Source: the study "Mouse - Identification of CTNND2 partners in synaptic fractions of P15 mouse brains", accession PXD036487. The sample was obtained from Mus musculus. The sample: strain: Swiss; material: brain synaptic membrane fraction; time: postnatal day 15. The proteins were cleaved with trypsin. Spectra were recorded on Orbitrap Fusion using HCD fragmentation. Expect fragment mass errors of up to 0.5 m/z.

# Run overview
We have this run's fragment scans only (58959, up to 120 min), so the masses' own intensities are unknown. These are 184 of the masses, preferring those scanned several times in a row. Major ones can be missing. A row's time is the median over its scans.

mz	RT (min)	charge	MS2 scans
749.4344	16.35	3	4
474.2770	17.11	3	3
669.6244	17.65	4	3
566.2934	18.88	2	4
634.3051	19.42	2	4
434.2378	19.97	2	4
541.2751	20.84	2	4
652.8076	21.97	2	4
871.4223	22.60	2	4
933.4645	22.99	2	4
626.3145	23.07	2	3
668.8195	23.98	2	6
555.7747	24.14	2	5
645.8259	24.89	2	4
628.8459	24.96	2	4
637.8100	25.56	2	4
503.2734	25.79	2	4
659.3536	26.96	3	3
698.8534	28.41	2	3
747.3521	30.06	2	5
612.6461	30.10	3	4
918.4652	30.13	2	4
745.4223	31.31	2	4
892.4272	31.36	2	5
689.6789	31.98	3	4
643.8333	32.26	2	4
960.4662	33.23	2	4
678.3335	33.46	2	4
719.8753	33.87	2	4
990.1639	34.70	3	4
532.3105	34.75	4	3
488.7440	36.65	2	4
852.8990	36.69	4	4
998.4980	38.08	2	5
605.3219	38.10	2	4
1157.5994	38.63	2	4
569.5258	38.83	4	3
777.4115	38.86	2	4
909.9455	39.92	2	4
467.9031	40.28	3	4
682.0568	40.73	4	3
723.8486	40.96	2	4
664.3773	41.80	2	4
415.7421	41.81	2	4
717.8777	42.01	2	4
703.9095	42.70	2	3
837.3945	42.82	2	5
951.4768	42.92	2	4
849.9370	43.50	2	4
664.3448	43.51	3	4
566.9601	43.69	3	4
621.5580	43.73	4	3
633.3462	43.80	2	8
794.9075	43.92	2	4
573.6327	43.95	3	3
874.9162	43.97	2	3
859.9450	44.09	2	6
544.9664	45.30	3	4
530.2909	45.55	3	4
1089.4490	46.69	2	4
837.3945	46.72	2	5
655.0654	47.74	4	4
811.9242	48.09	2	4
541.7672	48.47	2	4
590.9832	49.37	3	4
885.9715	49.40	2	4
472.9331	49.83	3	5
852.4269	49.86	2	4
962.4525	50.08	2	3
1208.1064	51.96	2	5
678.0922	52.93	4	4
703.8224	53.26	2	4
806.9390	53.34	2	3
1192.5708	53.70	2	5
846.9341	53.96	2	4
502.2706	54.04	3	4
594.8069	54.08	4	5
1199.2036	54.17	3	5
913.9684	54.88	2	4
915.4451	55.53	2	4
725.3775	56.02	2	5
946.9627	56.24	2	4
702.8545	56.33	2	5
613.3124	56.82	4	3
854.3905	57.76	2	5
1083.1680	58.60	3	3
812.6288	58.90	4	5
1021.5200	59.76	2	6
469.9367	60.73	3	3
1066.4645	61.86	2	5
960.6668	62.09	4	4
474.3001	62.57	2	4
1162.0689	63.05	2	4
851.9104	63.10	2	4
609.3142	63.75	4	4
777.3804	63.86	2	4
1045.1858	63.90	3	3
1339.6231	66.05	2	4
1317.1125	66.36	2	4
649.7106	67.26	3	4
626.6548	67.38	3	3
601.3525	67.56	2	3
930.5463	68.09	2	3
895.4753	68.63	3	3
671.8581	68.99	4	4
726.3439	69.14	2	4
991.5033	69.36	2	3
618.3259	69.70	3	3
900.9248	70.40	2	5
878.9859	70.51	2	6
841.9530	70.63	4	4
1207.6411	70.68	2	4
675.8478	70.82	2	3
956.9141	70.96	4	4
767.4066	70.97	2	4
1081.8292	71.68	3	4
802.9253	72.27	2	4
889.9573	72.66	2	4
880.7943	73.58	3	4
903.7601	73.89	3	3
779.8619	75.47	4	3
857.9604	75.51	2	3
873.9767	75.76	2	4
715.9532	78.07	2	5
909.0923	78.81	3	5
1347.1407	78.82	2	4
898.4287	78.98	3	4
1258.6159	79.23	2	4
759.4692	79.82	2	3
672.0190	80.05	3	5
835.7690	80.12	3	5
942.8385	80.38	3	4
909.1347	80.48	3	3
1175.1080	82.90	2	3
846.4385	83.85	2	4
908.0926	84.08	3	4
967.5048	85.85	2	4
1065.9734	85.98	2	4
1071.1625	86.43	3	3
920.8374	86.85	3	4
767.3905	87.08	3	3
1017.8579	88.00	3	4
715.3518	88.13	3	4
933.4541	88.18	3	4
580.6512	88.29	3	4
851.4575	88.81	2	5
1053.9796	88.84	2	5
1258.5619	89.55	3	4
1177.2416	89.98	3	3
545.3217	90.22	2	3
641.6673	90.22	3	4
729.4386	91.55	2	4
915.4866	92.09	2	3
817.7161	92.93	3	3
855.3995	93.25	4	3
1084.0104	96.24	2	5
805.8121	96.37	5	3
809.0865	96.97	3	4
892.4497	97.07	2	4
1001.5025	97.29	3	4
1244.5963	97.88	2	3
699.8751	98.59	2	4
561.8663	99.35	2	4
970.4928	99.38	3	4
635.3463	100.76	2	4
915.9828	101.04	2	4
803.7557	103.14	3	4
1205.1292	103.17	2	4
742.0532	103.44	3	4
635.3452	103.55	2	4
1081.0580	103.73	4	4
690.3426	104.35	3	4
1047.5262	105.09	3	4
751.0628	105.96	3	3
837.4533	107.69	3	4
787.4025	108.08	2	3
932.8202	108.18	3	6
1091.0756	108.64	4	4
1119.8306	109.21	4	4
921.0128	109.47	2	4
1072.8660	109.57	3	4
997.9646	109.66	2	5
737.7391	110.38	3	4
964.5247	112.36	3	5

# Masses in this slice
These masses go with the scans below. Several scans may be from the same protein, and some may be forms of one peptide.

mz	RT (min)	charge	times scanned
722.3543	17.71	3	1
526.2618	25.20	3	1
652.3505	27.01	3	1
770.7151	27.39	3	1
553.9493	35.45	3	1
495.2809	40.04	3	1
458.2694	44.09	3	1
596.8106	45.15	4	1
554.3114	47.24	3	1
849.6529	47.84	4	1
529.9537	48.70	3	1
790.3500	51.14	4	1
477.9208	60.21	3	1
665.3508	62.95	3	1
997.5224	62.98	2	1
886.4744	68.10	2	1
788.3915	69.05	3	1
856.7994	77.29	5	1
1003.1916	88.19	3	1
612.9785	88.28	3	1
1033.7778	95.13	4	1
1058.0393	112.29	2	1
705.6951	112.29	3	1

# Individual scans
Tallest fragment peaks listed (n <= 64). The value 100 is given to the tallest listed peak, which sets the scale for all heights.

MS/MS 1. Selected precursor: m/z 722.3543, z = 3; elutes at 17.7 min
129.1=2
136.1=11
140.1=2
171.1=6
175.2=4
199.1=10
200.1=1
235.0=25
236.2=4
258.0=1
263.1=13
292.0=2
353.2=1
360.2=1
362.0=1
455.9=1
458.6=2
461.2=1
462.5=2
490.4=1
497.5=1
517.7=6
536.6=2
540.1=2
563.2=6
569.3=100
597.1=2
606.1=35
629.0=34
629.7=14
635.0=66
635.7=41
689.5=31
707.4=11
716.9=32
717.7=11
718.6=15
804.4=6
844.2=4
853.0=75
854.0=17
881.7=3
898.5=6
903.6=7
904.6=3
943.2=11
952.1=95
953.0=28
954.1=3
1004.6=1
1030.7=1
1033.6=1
Call: VYPTPGHGSPQESSSHVSRR
How sure: near certain
Runners-up: n/a
Source protein: Protein FAM110B (Fam110b, Q8C739)
Labelled peaks:
* 136.1 = imm. Y
* 175.2 = y1
* 235.0 = a2
* 263.1 = b2
* 517.7 = y14^3
* 536.6 = y15^3
* 569.3 = y16^3
* 635.7 = y11^2
* 689.5 = y19^3
* 707.4 = y13^2
* 804.4 = y15^2
* 853.0 = y16^2
* 898.5 = y8-NH3
* 903.6 = y17^2
* 943.2 = y18-H2O^2
* 952.1 = y18^2

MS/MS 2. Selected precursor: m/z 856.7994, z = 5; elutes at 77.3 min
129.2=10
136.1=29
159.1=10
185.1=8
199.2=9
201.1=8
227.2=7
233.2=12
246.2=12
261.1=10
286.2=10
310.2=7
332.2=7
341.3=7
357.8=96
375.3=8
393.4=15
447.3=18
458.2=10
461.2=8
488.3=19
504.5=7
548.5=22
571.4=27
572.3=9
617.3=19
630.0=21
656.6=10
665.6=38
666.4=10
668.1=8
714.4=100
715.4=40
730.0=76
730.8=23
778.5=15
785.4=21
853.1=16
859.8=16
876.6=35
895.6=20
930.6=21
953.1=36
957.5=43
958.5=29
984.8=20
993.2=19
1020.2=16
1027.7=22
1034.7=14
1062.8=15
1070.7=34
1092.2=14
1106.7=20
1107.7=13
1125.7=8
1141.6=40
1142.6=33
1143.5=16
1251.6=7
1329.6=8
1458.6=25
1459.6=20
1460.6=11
Call: LFHRAEDEPYAEPYADYGGLQEHVYEEIGDAPELEAR selected as M+1
How sure: near certain
Runners-up: n/a
Source protein: Amyloid-beta A4 precursor protein-binding family A member 1 (Apba1, B2RUJ5)
Labelled peaks:
* 136.1 = imm. Y
* 233.2 = a2
* 246.2 = y2
* 261.1 = b2
* 357.8 = y6^2
* 375.3 = y3
* 393.4 = y7^2
* 488.3 = y4
* 548.5 = b9^2
* 617.3 = y5
* 630.0 = b10^2
* 665.6 = b11^2
* 714.4 = y6
* 715.4 = y6+i
* 730.0 = b12^2
* 778.5 = b13^2
* 785.4 = y7
* 853.1 = precursor-H2O^5
* 895.6 = b15^2
* 953.1 = b16^2
* 957.5 = y9
* 958.5 = y9+i
* 993.2 = y17^2
* 1027.7 = b26^3
* 1034.7 = b17^2
* 1070.7 = y10 or b27^3
* 1106.7 = y20^2
* 1329.6 = b11
* 1458.6 = b12
* 1459.6 = b12+i

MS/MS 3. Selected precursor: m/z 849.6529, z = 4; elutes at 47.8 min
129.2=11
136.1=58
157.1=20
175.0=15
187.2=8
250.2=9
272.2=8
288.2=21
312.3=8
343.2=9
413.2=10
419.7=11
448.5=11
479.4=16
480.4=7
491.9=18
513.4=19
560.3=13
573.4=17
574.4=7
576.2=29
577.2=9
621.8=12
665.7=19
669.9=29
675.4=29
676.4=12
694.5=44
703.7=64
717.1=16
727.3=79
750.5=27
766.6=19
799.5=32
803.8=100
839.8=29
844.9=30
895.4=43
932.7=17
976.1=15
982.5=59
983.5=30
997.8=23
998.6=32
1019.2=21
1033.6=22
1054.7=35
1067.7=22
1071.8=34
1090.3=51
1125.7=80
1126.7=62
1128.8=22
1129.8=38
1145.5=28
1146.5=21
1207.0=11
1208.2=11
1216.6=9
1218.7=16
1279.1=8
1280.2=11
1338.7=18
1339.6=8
Call: ALPNHLHFHSLEHEEAMNAAYSGYVYTHR selected as M+1
How sure: near certain
Runners-up: n/a
Source protein: Amyloid-beta A4 precursor protein-binding family A member 1 (Apba1, B2RUJ5)
Labelled peaks:
* 136.1 = imm. Y
* 157.1 = a2 or y1-H2O
* 175.0 = y1
* 312.3 = y2
* 413.2 = y3
* 419.7 = y6^2
* 448.5 = y7^2
* 491.9 = y8^2
* 573.4 = y9^2
* 576.2 = y4
* 577.2 = y4+i
* 675.4 = y5
* 676.4 = y5+i
* 703.7 = b18^3
* 727.3 = b19^3
* 844.9 = precursor-H2O^4
* 895.4 = y7
* 982.5 = y8
* 983.5 = y8+i
* 997.8 = b17^2
* 1054.7 = b18^2
* 1067.7 = b9
* 1090.3 = b19^2
* 1125.7 = b20^2
* 1145.5 = y9
* 1146.5 = y9+i
* 1207.0 = b21^2
* 1216.6 = y10
* 1279.1 = b23^2

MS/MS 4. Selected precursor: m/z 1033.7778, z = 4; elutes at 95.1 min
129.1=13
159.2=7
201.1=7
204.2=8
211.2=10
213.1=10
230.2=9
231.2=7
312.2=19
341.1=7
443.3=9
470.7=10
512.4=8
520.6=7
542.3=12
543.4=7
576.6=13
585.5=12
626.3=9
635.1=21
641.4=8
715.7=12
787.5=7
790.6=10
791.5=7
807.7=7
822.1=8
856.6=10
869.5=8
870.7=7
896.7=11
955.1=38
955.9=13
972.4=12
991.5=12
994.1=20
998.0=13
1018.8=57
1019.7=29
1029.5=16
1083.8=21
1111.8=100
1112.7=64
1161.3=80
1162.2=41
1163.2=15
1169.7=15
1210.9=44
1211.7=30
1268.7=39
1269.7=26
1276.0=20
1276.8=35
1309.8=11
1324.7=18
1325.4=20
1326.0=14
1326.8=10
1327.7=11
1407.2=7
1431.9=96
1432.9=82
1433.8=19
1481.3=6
Call: KTPAASLSLATQVPDVMVVGEPTLMGGEFGDEDERLITR selected as M+2
How sure: very likely
Runners-up: n/a
Source protein: LIM domain-binding protein 2 (Ldb2, O55203)
Labelled peaks:
* 213.1 = b2-NH3
* 230.2 = b2
* 470.7 = b10^2
* 585.5 = b12^2
* 635.1 = b13^2
* 787.5 = y6
* 790.6 = b16^2
* 807.7 = y22^3
* 869.5 = b9
* 955.1 = b19^2 or y26^3
* 1018.8 = y18^2
* 1111.8 = y20^2
* 1161.3 = y21^2
* 1169.7 = b12
* 1210.9 = y22^2
* 1268.7 = b13
* 1269.7 = b13+i
* 1276.0 = y23^2
* 1326.0 = y24^2 or b27^2
* 1431.9 = y26^2
* 1481.3 = y27^2

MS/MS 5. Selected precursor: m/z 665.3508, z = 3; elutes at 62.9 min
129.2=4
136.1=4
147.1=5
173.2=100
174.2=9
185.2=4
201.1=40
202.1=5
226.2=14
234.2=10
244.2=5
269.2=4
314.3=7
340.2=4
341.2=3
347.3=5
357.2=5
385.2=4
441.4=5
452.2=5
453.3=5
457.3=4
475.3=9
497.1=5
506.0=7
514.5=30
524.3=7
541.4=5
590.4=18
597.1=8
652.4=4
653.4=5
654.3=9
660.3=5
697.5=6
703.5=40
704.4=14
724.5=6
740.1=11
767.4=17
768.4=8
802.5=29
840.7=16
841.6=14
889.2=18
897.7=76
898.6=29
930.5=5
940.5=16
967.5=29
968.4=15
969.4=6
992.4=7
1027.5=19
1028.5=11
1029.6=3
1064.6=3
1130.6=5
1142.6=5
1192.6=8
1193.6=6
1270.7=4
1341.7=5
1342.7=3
Call: SILAMHAQDPQVLDQLSK
How sure: near certain
Runners-up: n/a
Source protein: LIM domain-binding protein 2 (Ldb2, O55203)
Labelled peaks:
* 129.2 = y1-H2O
* 147.1 = y1
* 173.2 = a2
* 201.1 = b2
* 234.2 = y2
* 314.3 = b3
* 347.3 = y3
* 385.2 = b4
* 457.3 = y4-H2O
* 475.3 = y4
* 514.5 = y9^2
* 590.4 = y5
* 597.1 = b11^2
* 653.4 = b6
* 703.5 = y6
* 704.4 = y6+i
* 724.5 = b7
* 740.1 = y13^2
* 802.5 = y7
* 840.7 = y15^2
* 897.7 = y16^2
* 930.5 = y8
* 967.5 = b9
* 968.4 = b9+i
* 1027.5 = y9
* 1028.5 = y9+i
* 1064.6 = b10
* 1142.6 = y10
* 1192.6 = b11
* 1193.6 = b11+i
* 1270.7 = y11
* 1341.7 = y12
* 1342.7 = y12+i

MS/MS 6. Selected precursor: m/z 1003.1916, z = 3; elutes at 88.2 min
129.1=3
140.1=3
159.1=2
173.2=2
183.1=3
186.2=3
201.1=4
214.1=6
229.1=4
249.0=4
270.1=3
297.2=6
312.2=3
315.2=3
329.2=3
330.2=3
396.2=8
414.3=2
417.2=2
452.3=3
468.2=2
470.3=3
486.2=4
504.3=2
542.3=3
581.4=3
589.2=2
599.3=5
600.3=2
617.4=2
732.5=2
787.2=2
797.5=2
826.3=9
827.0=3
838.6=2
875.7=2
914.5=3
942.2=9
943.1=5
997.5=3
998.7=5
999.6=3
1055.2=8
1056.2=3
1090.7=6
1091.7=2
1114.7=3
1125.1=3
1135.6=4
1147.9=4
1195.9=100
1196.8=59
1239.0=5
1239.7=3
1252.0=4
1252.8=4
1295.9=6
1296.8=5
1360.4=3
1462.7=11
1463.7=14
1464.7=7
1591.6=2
Call: SSLESIPLALLPAAAAGASAGEDTAGAGPRER selected as M+1
How sure: very likely
Runners-up: n/a
Source protein: Exocyst complex component 8 (Exoc8, Q6PGF7)
Labelled peaks:
* 270.1 = b3-H2O
* 417.2 = b4
* 486.2 = b5-H2O
* 504.3 = b5
* 599.3 = b6-H2O
* 600.3 = b6-H2O+i
* 617.4 = b6
* 787.2 = y17^2
* 914.5 = y9
* 942.2 = y21^2
* 998.7 = y22^2
* 1055.2 = y23^2
* 1090.7 = y24^2
* 1195.9 = y26^2
* 1295.9 = y28^2
* 1360.4 = y29^2

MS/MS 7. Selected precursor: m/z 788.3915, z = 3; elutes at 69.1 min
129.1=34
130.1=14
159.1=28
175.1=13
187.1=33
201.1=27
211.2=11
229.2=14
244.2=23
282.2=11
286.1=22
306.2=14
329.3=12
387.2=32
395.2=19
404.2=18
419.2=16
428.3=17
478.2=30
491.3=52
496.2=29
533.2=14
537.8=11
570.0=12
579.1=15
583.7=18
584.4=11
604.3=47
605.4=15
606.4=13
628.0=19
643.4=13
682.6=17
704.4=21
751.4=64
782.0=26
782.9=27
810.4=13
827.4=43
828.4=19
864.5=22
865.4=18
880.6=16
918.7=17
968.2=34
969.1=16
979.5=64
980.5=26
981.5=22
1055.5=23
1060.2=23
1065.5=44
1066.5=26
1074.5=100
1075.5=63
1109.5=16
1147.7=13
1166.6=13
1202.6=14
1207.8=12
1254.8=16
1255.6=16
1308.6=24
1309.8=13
Call: KAPEGESQPMTEVDLFISTQR
How sure: near certain
Runners-up: n/a
Source protein: Amyloid-beta A4 precursor protein-binding family A member 1 (Apba1, B2RUJ5)
Labelled peaks:
* 175.1 = y1
* 286.1 = y2-NH3
* 387.2 = y3-NH3
* 404.2 = y3
* 491.3 = y4
* 570.0 = b11-H2O^2
* 579.1 = b11^2
* 604.3 = y5
* 605.4 = y5+i
* 643.4 = b12^2
* 751.4 = y6
* 810.4 = b8-NH3
* 827.4 = b8
* 828.4 = b8+i
* 864.5 = y7
* 880.6 = b16^2
* 979.5 = y8
* 1055.5 = b10
* 1207.8 = y10
* 1308.6 = y11
* 1309.8 = y11+i

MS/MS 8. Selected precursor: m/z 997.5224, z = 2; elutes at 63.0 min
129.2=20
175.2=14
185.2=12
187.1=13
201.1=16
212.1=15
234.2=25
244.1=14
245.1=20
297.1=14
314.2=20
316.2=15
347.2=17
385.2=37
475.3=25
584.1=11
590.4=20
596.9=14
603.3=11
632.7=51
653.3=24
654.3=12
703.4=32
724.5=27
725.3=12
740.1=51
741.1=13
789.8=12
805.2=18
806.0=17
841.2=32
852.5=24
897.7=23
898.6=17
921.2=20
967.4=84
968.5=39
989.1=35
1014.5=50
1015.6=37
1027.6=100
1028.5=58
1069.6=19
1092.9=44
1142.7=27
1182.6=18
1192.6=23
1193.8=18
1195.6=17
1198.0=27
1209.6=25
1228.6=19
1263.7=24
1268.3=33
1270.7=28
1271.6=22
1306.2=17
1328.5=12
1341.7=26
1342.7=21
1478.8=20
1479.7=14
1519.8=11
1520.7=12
The same neutral mass as scan 5, at another charge and at about the same time. Recurring here: that scan's y6, y9, y10, y11, y12, y13^2, y15^2 and y16^2.
Call: SILAMHAQDPQVLDQLSK
How sure: near certain
Runners-up: n/a
Source protein: LIM domain-binding protein 2 (Ldb2, O55203)
Labelled peaks:
* 129.2 = y1-H2O
* 201.1 = b2
* 234.2 = y2
* 314.2 = b3
* 347.2 = y3
* 385.2 = b4
* 475.3 = y4
* 590.4 = y5
* 596.9 = b11^2
* 653.3 = b6
* 654.3 = b6+i
* 703.4 = y6
* 724.5 = b7
* 725.3 = b7+i
* 740.1 = y13^2
* 841.2 = y15^2
* 852.5 = b8
* 897.7 = y16^2
* 967.4 = b9
* 968.5 = b9+i
* 1027.6 = y9
* 1028.5 = y9+i
* 1142.7 = y10
* 1192.6 = b11
* 1193.8 = b11+i
* 1263.7 = a12
* 1270.7 = y11
* 1271.6 = y11+i
* 1341.7 = y12
* 1342.7 = y12+i
* 1478.8 = y13
* 1479.7 = y13+i
* 1519.8 = b14
* 1520.7 = b14+i

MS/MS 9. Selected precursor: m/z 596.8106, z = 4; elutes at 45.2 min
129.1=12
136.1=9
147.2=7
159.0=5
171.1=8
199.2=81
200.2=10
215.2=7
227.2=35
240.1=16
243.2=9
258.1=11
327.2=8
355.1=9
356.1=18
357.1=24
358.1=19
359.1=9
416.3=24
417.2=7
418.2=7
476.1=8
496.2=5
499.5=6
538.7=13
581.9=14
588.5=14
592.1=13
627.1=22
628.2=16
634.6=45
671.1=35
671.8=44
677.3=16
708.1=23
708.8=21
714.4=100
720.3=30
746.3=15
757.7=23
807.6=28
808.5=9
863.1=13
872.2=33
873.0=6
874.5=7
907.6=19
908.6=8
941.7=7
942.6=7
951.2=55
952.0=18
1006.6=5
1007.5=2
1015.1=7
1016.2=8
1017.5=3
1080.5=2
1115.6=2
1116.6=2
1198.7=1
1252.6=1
Call: LLEQSAETFLHVSHSSSDIRK
How sure: near certain
Runners-up: n/a
Source protein: Protein FAM110B (Fam110b, Q8C739)
Labelled peaks:
* 129.1 = y1-H2O
* 147.2 = y1
* 199.2 = a2
* 227.2 = b2
* 356.1 = b3
* 416.3 = y3
* 417.2 = y3+i
* 538.7 = y14^3
* 581.9 = y15^3
* 627.1 = y11^2
* 634.6 = y17^3
* 671.1 = y18-H2O^3
* 677.3 = y18^3
* 757.7 = y20^3
* 807.6 = y14^2
* 863.1 = y15-H2O^2
* 872.2 = y15^2
* 907.6 = y16^2
* 951.2 = y17^2
* 1015.1 = y18^2
* 1016.2 = y9
* 1115.6 = y10
* 1252.6 = y11

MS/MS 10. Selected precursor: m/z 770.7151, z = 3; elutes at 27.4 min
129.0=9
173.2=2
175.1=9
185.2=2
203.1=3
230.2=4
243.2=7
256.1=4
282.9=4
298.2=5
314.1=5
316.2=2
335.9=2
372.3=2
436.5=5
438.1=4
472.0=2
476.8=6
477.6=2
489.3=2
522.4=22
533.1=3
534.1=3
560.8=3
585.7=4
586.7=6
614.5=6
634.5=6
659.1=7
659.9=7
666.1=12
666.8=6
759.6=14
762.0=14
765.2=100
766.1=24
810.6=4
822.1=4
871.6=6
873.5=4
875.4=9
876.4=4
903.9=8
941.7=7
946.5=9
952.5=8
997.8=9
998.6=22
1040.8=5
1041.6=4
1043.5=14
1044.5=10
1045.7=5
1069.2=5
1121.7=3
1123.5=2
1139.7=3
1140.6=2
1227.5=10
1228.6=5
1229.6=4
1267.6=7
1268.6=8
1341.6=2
Call: DSLPSGPREEAKPASPSSVQDR
How sure: very likely
Runners-up: n/a
Source protein: Transport and Golgi organization protein 1 homolog (Mia3, Q8BI84)
Labelled peaks:
* 175.1 = y1
* 203.1 = b2
* 298.2 = b3-H2O
* 316.2 = b3
* 522.4 = y10^2
* 634.5 = b12^2
* 666.1 = y19^3
* 762.0 = b15^2
* 875.4 = y8
* 876.4 = y8+i
* 946.5 = y9
* 997.8 = y19^2
* 1043.5 = y10
* 1044.5 = y10+i
* 1267.6 = b12

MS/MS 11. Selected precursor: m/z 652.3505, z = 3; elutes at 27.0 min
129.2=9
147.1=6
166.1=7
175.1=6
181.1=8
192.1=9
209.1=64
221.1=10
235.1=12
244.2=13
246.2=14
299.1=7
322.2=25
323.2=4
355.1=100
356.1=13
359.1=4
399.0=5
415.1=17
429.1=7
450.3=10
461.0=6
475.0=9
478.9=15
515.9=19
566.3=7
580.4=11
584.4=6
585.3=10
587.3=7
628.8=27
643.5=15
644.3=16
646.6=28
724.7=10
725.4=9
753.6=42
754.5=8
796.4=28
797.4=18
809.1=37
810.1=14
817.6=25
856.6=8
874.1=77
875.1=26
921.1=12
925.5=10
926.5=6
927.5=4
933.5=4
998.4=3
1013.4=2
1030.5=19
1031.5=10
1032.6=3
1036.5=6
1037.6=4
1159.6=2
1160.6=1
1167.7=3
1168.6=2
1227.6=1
Call: AHLQGPLAHPHPNPIEAR
How sure: near certain
Runners-up: n/a
Source protein: WD repeat and FYVE domain-containing protein 3 (Wdfy3, Q6VNB8)
Labelled peaks:
* 175.1 = y1
* 181.1 = a2
* 209.1 = b2
* 246.2 = y2
* 322.2 = b3
* 359.1 = b7^2
* 399.0 = y7^2
* 450.3 = b4
* 515.9 = y9^2
* 580.4 = b11^2
* 584.4 = y10^2
* 585.3 = y5
* 587.3 = b6-NH3
* 628.8 = b12^2 or y17^3
* 646.6 = precursor-H2O^3
* 753.6 = y14^2
* 796.4 = y7
* 797.4 = y7+i
* 817.6 = y15^2
* 874.1 = y16^2
* 925.5 = b9
* 926.5 = b9+i
* 933.5 = y8
* 1030.5 = y9
* 1031.5 = y9+i
* 1159.6 = b11
* 1167.7 = y10
* 1168.6 = y10+i

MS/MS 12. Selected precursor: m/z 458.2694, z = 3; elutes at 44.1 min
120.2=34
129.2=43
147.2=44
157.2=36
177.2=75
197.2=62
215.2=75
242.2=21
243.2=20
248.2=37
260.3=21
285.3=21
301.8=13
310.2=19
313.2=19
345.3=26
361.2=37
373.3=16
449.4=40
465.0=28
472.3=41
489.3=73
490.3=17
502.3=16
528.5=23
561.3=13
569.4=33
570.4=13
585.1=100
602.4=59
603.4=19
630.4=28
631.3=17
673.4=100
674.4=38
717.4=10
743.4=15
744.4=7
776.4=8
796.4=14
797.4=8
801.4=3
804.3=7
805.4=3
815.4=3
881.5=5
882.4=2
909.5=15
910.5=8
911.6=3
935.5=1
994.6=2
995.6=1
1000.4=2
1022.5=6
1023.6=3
Call: GFIRDQSPVILK
How sure: near certain
Runners-up: n/a
Source protein: Erythrocyte membrane protein band 4.1 like 1 (Epb41l1, E9PV14)
Labelled peaks:
* 120.2 = imm. F
* 129.2 = y1-H2O
* 147.2 = y1
* 177.2 = a2
* 242.2 = y2-H2O
* 260.3 = y2
* 285.3 = y5^2
* 373.3 = y3
* 472.3 = y4
* 528.5 = y9^2
* 561.3 = a5
* 569.4 = y5
* 570.4 = y5+i
* 585.1 = y10^2
* 717.4 = b6
* 804.3 = b7
* 805.4 = b7+i
* 881.5 = y8-H2O
* 882.4 = y8-H2O+i

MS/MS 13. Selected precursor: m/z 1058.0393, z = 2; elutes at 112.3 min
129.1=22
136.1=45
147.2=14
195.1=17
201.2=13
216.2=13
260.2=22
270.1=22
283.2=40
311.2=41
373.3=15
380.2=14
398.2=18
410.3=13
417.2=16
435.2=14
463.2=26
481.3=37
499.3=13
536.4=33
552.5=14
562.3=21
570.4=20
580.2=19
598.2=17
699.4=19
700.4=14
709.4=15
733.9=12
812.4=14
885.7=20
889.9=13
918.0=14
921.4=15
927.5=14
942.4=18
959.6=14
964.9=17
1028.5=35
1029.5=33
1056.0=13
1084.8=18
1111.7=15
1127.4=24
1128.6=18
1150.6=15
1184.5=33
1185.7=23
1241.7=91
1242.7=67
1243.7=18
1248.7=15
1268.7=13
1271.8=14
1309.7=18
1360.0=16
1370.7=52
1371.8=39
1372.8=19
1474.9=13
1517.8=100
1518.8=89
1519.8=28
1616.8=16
Call: YFSTVFEGGVTDLYYILK
How sure: near certain
Runners-up: n/a
Source protein: LIM domain-binding protein 2 (Ldb2, O55203)
Labelled peaks:
* 129.1 = y1-H2O
* 147.2 = y1
* 260.2 = y2
* 283.2 = a2
* 311.2 = b2
* 373.3 = y3
* 380.2 = b3-H2O
* 398.2 = b3
* 481.3 = b4-H2O
* 499.3 = b4
* 536.4 = y4
* 580.2 = b5-H2O
* 598.2 = b5
* 699.4 = y5
* 812.4 = y6
* 927.5 = y7
* 1028.5 = y8
* 1184.5 = y10
* 1185.7 = y10+i
* 1241.7 = y11
* 1242.7 = y11+i
* 1370.7 = y12
* 1371.8 = y12+i
* 1517.8 = y13
* 1518.8 = y13+i
* 1616.8 = y14

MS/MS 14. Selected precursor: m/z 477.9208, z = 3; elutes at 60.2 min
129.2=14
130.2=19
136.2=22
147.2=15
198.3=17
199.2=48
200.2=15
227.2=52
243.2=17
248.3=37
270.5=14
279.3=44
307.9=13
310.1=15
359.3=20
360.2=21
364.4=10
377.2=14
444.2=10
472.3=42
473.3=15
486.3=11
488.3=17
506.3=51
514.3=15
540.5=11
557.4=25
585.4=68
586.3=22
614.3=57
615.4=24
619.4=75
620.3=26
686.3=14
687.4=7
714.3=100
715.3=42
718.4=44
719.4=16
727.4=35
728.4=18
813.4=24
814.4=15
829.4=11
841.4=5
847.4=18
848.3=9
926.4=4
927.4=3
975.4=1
Call: REWLEVLEETK
How sure: near certain
Runners-up: n/a
Source protein: Exocyst complex component 8 (Exoc8, Q6PGF7)
Labelled peaks:
* 129.2 = a1 or y1-H2O
* 130.2 = y1-NH3
* 147.2 = y1
* 248.3 = y2
* 310.1 = y5^2
* 377.2 = y3
* 444.2 = a3
* 488.3 = y4-H2O
* 506.3 = y4
* 557.4 = a4
* 585.4 = b4
* 586.3 = b4+i
* 619.4 = y5
* 620.3 = y5+i
* 714.3 = b5
* 715.3 = b5+i
* 718.4 = y6
* 719.4 = y6+i
* 813.4 = b6
* 814.4 = b6+i
* 829.4 = y7-H2O
* 847.4 = y7
* 848.3 = y7+i
* 926.4 = b7

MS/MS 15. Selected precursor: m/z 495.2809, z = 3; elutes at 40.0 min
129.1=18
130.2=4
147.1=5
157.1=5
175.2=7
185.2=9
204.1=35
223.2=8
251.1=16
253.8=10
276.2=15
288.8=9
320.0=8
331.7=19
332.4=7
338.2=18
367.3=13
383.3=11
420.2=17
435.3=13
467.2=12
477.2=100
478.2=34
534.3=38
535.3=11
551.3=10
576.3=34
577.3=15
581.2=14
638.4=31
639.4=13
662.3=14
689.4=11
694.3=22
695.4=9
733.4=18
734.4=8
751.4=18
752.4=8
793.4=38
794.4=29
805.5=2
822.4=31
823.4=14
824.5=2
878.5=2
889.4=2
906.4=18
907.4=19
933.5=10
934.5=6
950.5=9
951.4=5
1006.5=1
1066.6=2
Call: EQIYKPHSIGALK
How sure: toss-up
Runners-up: n/a
Source protein: E3 ISG15--protein ligase Herc6 (Herc6, F2Z461), if the peptide is right
Labelled peaks:
* 129.1 = y1-H2O
* 147.1 = y1
* 251.1 = y5^2
* 331.7 = b5^2
* 534.3 = b4
* 535.3 = b4+i
* 662.3 = b5
* 805.5 = y8-NH3
* 822.4 = y8
* 823.4 = y8+i
* 878.5 = b7-H2O
* 933.5 = y9-NH3
* 934.5 = y9-NH3+i
* 950.5 = y9
* 951.4 = y9+i

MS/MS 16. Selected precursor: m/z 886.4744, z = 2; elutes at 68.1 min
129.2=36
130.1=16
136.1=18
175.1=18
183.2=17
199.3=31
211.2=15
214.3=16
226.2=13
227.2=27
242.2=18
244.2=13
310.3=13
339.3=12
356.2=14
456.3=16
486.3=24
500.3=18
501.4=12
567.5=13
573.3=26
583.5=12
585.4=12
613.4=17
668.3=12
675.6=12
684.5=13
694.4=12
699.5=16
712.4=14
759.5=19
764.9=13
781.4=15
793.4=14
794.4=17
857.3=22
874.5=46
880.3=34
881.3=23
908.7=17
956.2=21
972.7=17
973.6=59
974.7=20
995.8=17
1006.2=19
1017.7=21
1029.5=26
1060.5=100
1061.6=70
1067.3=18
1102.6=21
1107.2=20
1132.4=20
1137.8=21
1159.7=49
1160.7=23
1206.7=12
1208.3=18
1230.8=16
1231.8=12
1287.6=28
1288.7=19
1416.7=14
Call: LLEEGAVSVDSVSPTLR
How sure: near certain
Runners-up: n/a
Source protein: WD repeat and FYVE domain-containing protein 3 (Wdfy3, Q6VNB8)
Labelled peaks:
* 175.1 = y1
* 199.3 = a2
* 227.2 = b2
* 356.2 = b3
* 486.3 = y4
* 573.3 = y5
* 585.4 = a6
* 613.4 = b6
* 684.5 = a7
* 694.4 = b7-H2O
* 712.4 = b7
* 759.5 = y7
* 781.4 = b8-H2O
* 874.5 = y8
* 973.6 = y9
* 974.7 = y9+i
* 1060.5 = y10
* 1061.6 = y10+i
* 1159.7 = y11
* 1160.7 = y11+i
* 1230.8 = y12
* 1231.8 = y12+i
* 1287.6 = y13
* 1288.7 = y13+i
* 1416.7 = y14

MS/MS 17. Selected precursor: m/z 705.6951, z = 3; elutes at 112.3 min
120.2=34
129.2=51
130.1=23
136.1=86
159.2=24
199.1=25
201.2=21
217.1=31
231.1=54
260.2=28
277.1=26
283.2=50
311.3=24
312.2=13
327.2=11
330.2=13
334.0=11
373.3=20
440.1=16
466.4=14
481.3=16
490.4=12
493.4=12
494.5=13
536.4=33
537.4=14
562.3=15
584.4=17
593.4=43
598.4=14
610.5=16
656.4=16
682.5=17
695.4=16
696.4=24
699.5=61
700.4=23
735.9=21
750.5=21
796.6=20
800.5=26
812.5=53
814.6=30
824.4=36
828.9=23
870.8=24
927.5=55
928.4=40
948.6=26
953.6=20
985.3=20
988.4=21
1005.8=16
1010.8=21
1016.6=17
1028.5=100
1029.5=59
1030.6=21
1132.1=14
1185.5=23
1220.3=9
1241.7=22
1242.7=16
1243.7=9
The same neutral mass as scan 13, in a different charge state and at about the same time. Recurring here: that scan's y2, y3, y4, y5, y6, y7, y8 and y11.
Call: YFSTVFEGGVTDLYYILK
How sure: near certain
Runners-up: n/a
Source protein: LIM domain-binding protein 2 (Ldb2, O55203)
Labelled peaks:
* 120.2 = imm. F
* 129.2 = y1-H2O
* 136.1 = imm. Y
* 260.2 = y2
* 283.2 = a2
* 311.3 = b2
* 373.3 = y3
* 466.4 = b8^2
* 536.4 = y4
* 537.4 = y4+i
* 598.4 = b5
* 699.5 = y5
* 700.4 = y5+i
* 750.5 = y13-H2O^2
* 812.5 = y6
* 927.5 = y7
* 988.4 = b9
* 1028.5 = y8
* 1029.5 = y8+i
* 1241.7 = y11
* 1242.7 = y11+i

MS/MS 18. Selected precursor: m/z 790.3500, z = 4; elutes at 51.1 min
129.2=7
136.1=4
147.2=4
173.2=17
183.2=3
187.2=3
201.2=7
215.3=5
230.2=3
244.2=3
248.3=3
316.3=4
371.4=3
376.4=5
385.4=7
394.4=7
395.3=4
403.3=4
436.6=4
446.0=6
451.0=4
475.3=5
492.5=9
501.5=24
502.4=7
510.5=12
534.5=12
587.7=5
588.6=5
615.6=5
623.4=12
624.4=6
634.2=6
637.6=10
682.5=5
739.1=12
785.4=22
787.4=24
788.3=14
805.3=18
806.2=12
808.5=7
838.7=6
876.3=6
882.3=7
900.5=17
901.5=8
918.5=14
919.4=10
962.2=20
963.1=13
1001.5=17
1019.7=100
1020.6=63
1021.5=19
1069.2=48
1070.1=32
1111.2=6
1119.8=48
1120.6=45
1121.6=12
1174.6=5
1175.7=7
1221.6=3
Call: ESYHNSSITVDCDQCAMVTQHGKPMFTK selected as M+1
How sure: very likely
Runners-up: n/a
Source protein: LIM domain-binding protein 2 (Ldb2, O55203)
Labelled peaks:
* 129.2 = y1-H2O
* 136.1 = imm. Y
* 147.2 = y1
* 230.2 = y2-H2O
* 248.3 = y2
* 316.3 = b5^2
* 376.4 = y6^2
* 403.3 = b7^2
* 501.5 = b9-H2O^2
* 510.5 = b9^2
* 623.4 = y5
* 624.4 = y5+i
* 637.6 = y11^2
* 785.4 = y21^3
* 787.4 = b7-H2O
* 788.3 = b7-H2O+i
* 805.3 = b7
* 806.2 = b7+i
* 808.5 = y7
* 900.5 = b8-H2O
* 901.5 = b8-H2O+i
* 918.5 = b8
* 919.4 = b8+i
* 1001.5 = b9-H2O
* 1019.7 = b9
* 1174.6 = y10
* 1175.7 = b21^2

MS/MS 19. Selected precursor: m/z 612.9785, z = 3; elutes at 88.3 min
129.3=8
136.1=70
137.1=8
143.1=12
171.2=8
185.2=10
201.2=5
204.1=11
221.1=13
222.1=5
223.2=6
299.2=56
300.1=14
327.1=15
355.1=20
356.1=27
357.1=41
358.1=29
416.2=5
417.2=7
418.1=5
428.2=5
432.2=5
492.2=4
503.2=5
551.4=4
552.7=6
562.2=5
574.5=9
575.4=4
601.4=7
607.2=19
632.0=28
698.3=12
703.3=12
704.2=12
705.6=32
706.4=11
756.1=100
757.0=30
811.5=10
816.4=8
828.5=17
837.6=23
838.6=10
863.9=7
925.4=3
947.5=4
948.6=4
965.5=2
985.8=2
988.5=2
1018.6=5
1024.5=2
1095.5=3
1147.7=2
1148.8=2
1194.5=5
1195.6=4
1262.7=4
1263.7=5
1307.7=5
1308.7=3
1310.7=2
Call: YYTFDEAFVREVLGK
How sure: near certain
Runners-up: n/a
Source protein: Acidic fibroblast growth factor intracellular-binding protein (Fibp, Q9JI19)
Labelled peaks:
* 136.1 = imm. Y
* 204.1 = y2
* 299.2 = a2 or y3-H2O
* 327.1 = b2
* 416.2 = y4
* 428.2 = b3
* 574.5 = y10^2
* 607.2 = precursor-H2O^3
* 632.0 = y11^2
* 705.6 = y12^2
* 756.1 = y13^2
* 828.5 = y14-H2O^2
* 837.6 = y14^2
* 947.5 = y8
* 1018.6 = y9
* 1147.7 = y10
* 1262.7 = y11

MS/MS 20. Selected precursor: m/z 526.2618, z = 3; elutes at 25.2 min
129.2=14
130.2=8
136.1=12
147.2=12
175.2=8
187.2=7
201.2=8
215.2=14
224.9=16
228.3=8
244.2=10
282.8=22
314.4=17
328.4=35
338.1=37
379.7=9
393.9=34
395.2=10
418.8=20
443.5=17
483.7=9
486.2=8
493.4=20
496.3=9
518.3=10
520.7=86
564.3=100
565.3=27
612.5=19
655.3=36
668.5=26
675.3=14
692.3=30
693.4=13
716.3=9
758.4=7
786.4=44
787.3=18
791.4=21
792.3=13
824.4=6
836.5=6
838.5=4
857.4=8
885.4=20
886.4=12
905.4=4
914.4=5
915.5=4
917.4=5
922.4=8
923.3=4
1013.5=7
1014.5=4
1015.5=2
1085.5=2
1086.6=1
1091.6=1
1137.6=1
Call: RHTPYMVQPEYR
How sure: near certain
Runners-up: n/a
Source protein: LIM domain-binding protein 2 (Ldb2, O55203)
Labelled peaks:
* 129.2 = a1
* 136.1 = imm. Y
* 175.2 = y1
* 282.8 = y4^2
* 328.4 = b5^2
* 338.1 = y2
* 393.9 = b6^2
* 395.2 = b3
* 443.5 = b7^2
* 564.3 = y4
* 565.3 = y4+i
* 655.3 = b5
* 675.3 = y5-NH3
* 692.3 = y5
* 693.4 = y5+i
* 758.4 = a6
* 786.4 = b6
* 787.3 = b6+i
* 791.4 = y6
* 792.3 = y6+i
* 885.4 = b7
* 886.4 = b7+i
* 905.4 = y7-NH3
* 922.4 = y7
* 923.3 = y7+i
* 1013.5 = b8
* 1014.5 = b8+i
* 1085.5 = y8
* 1086.6 = y8+i

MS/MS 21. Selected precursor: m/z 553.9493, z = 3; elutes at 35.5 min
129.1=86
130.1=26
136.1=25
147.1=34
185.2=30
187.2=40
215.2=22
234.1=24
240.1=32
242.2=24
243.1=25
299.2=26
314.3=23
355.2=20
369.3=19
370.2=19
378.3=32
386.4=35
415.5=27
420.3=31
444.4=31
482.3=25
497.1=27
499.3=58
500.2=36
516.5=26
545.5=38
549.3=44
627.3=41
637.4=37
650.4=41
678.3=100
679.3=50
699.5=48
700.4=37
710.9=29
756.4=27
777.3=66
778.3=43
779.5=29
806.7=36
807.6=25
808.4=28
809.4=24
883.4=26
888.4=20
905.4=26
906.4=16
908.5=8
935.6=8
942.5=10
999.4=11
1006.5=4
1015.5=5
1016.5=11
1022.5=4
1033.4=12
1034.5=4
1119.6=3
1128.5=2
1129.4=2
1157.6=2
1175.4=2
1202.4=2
Call: KEQLQQQVEEWSK
How sure: near certain
Runners-up: n/a
Source protein: Transport and Golgi organization protein 1 homolog (Mia3, Q8BI84)
Labelled peaks:
* 129.1 = y1-H2O
* 147.1 = y1
* 234.1 = y2
* 314.3 = b5^2
* 369.3 = b6-H2O^2 or b3-NH3
* 378.3 = b6^2
* 386.4 = b3
* 420.3 = y3
* 482.3 = b4-NH3
* 499.3 = b4
* 549.3 = y4
* 627.3 = b5
* 678.3 = y5
* 679.3 = y5+i
* 777.3 = y6
* 883.4 = b7
* 905.4 = y7
* 906.4 = y7+i
* 1015.5 = y8-H2O
* 1016.5 = y8-NH3
* 1033.4 = y8
* 1034.5 = y8+i

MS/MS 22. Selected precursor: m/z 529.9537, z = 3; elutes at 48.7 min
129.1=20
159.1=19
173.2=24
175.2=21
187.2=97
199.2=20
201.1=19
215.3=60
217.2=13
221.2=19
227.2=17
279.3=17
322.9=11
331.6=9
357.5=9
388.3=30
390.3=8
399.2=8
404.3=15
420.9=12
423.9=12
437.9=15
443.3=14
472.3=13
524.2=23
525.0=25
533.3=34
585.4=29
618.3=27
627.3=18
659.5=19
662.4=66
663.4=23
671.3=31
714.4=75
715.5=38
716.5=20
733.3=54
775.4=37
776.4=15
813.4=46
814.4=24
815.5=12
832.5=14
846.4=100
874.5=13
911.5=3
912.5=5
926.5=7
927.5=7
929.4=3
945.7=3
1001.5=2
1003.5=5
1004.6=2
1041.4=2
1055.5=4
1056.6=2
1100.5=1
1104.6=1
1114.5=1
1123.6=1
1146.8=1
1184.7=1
Relative to scan 14, this peptide measures about 156.10 Da heavier. Recurring here: that scan's b4, b5, b6 and b7. Shifted by that mass, divided by the ion's charge: that scan's y2 to 404.3 (y3 here), y3 to 533.3 (y4 here), y4 to 662.4 (y5 here), y5 to 775.4 (y6 here), y5^2 to 388.3 (y6^2 here).
Call: REWLEVLEETKR
How sure: near certain
Runners-up: n/a
Source protein: Exocyst complex component 8 (Exoc8, Q6PGF7)
Labelled peaks:
* 129.1 = a1
* 159.1 = imm. W
* 175.2 = y1
* 388.3 = y6^2
* 404.3 = y3
* 437.9 = y7^2
* 472.3 = b3
* 524.2 = precursor-H2O^3
* 533.3 = y4
* 585.4 = b4
* 662.4 = y5
* 663.4 = y5+i
* 714.4 = b5
* 715.5 = b5+i
* 775.4 = y6
* 776.4 = y6+i
* 813.4 = b6
* 814.4 = b6+i
* 874.5 = y7
* 926.5 = b7
* 1003.5 = y8
* 1004.6 = y8+i
* 1055.5 = b8
* 1056.6 = b8+i
* 1184.7 = b9

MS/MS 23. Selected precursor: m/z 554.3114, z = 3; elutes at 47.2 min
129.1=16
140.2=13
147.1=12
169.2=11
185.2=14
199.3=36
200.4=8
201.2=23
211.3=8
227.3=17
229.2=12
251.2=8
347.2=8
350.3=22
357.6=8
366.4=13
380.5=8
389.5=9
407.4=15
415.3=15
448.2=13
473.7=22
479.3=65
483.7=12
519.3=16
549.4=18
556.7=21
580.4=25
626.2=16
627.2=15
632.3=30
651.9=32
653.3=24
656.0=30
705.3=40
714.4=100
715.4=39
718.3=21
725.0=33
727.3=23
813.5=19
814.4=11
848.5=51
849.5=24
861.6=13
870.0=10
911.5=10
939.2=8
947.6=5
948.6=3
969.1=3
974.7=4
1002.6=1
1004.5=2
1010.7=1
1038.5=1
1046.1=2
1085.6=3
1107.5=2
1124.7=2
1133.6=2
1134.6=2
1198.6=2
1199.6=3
Call: IVHILSNAVGEIHMK
How sure: near certain
Runners-up: n/a
Source protein: Amyloid-beta A4 precursor protein-binding family A member 1 (Apba1, B2RUJ5)
Labelled peaks:
* 129.1 = y1-H2O
* 147.1 = y1
* 185.2 = a2
* 350.3 = b3
* 380.5 = b7-H2O^2
* 389.5 = b7^2
* 407.4 = y7^2
* 415.3 = y3
* 483.7 = y13^3
* 714.4 = y6
* 715.4 = y6+i
* 725.0 = y13^2
* 813.5 = y7
* 814.4 = y7+i
* 848.5 = b8
* 849.5 = b8+i
* 947.6 = b9
* 948.6 = b9+i
* 1004.5 = b10
* 1085.6 = y10
* 1133.6 = b11
* 1134.6 = b11+i
* 1198.6 = y11

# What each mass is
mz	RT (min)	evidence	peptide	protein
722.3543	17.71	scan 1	VYPTPGHGSPQESSSHVSRR	Fam110b
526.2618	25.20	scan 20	RHTPYMVQPEYR	Ldb2
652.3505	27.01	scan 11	AHLQGPLAHPHPNPIEAR	Wdfy3
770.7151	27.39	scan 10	DSLPSGPREEAKPASPSSVQDR	Mia3
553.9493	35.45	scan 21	KEQLQQQVEEWSK	Mia3
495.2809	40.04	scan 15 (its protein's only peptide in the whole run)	EQIYKPHSIGALK (only a guess)	Herc6, if the peptide is right (rests on one peptide)
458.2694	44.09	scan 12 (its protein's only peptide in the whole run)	GFIRDQSPVILK	Epb41l1 (rests on one peptide)
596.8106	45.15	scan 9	LLEQSAETFLHVSHSSSDIRK	Fam110b
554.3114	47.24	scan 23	IVHILSNAVGEIHMK	Apba1
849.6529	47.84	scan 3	ALPNHLHFHSLEHEEAMNAAYSGYVYTHR selected as M+1	Apba1
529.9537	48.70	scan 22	REWLEVLEETKR	Exoc8
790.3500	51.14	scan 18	ESYHNSSITVDCDQCAMVTQHGKPMFTK selected as M+1	Ldb2
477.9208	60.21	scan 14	REWLEVLEETK	Exoc8
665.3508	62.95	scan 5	SILAMHAQDPQVLDQLSK	Ldb2
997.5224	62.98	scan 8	SILAMHAQDPQVLDQLSK	Ldb2
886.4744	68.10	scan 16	LLEEGAVSVDSVSPTLR	Wdfy3
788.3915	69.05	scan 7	KAPEGESQPMTEVDLFISTQR	Apba1
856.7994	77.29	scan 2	LFHRAEDEPYAEPYADYGGLQEHVYEEIGDAPELEAR selected as M+1	Apba1
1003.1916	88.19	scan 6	SSLESIPLALLPAAAAGASAGEDTAGAGPRER selected as M+1	Exoc8
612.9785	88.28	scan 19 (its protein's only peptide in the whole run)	YYTFDEAFVREVLGK	Fibp (rests on one peptide)
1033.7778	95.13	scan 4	KTPAASLSLATQVPDVMVVGEPTLMGGEFGDEDERLITR selected as M+2	Ldb2
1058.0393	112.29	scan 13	YFSTVFEGGVTDLYYILK	Ldb2
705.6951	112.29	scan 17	YFSTVFEGGVTDLYYILK	Ldb2

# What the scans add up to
- Scans 1 and 9: 2 peptides of Protein FAM110B (Fam110b, Q8C739). These scans cover residues 164-204 of its 366 residues.
- Scans 2, 3, 7 and 23: 4 peptides of Amyloid-beta A4 precursor protein-binding family A member 1 (Apba1, B2RUJ5). These scans cover residues 149-214, 510-530 and 809-823 of its 842 residues.
- Scans 4, 5, 8, 13, 17, 18 and 20: 5 peptides of LIM domain-binding protein 2 (Ldb2, O55203). These scans cover residues 20-31, 88-105, 109-136, 172-189 and 284-322 of its 373 residues.
- Scans 6, 14 and 22: 3 peptides of Exocyst complex component 8 (Exoc8, Q6PGF7). These scans cover residues 92-123 and 262-273 of its 716 residues.
- Scans 10 and 21: 2 peptides of Transport and Golgi organization protein 1 homolog (Mia3, Q8BI84). These scans cover residues 1387-1399 and 1901-1922 of its 1930 residues.
- Scans 11 and 16: 2 peptides of WD repeat and FYVE domain-containing protein 3 (Wdfy3, Q6VNB8). These scans cover residues 747-763 and 3340-3357 of its 3508 residues.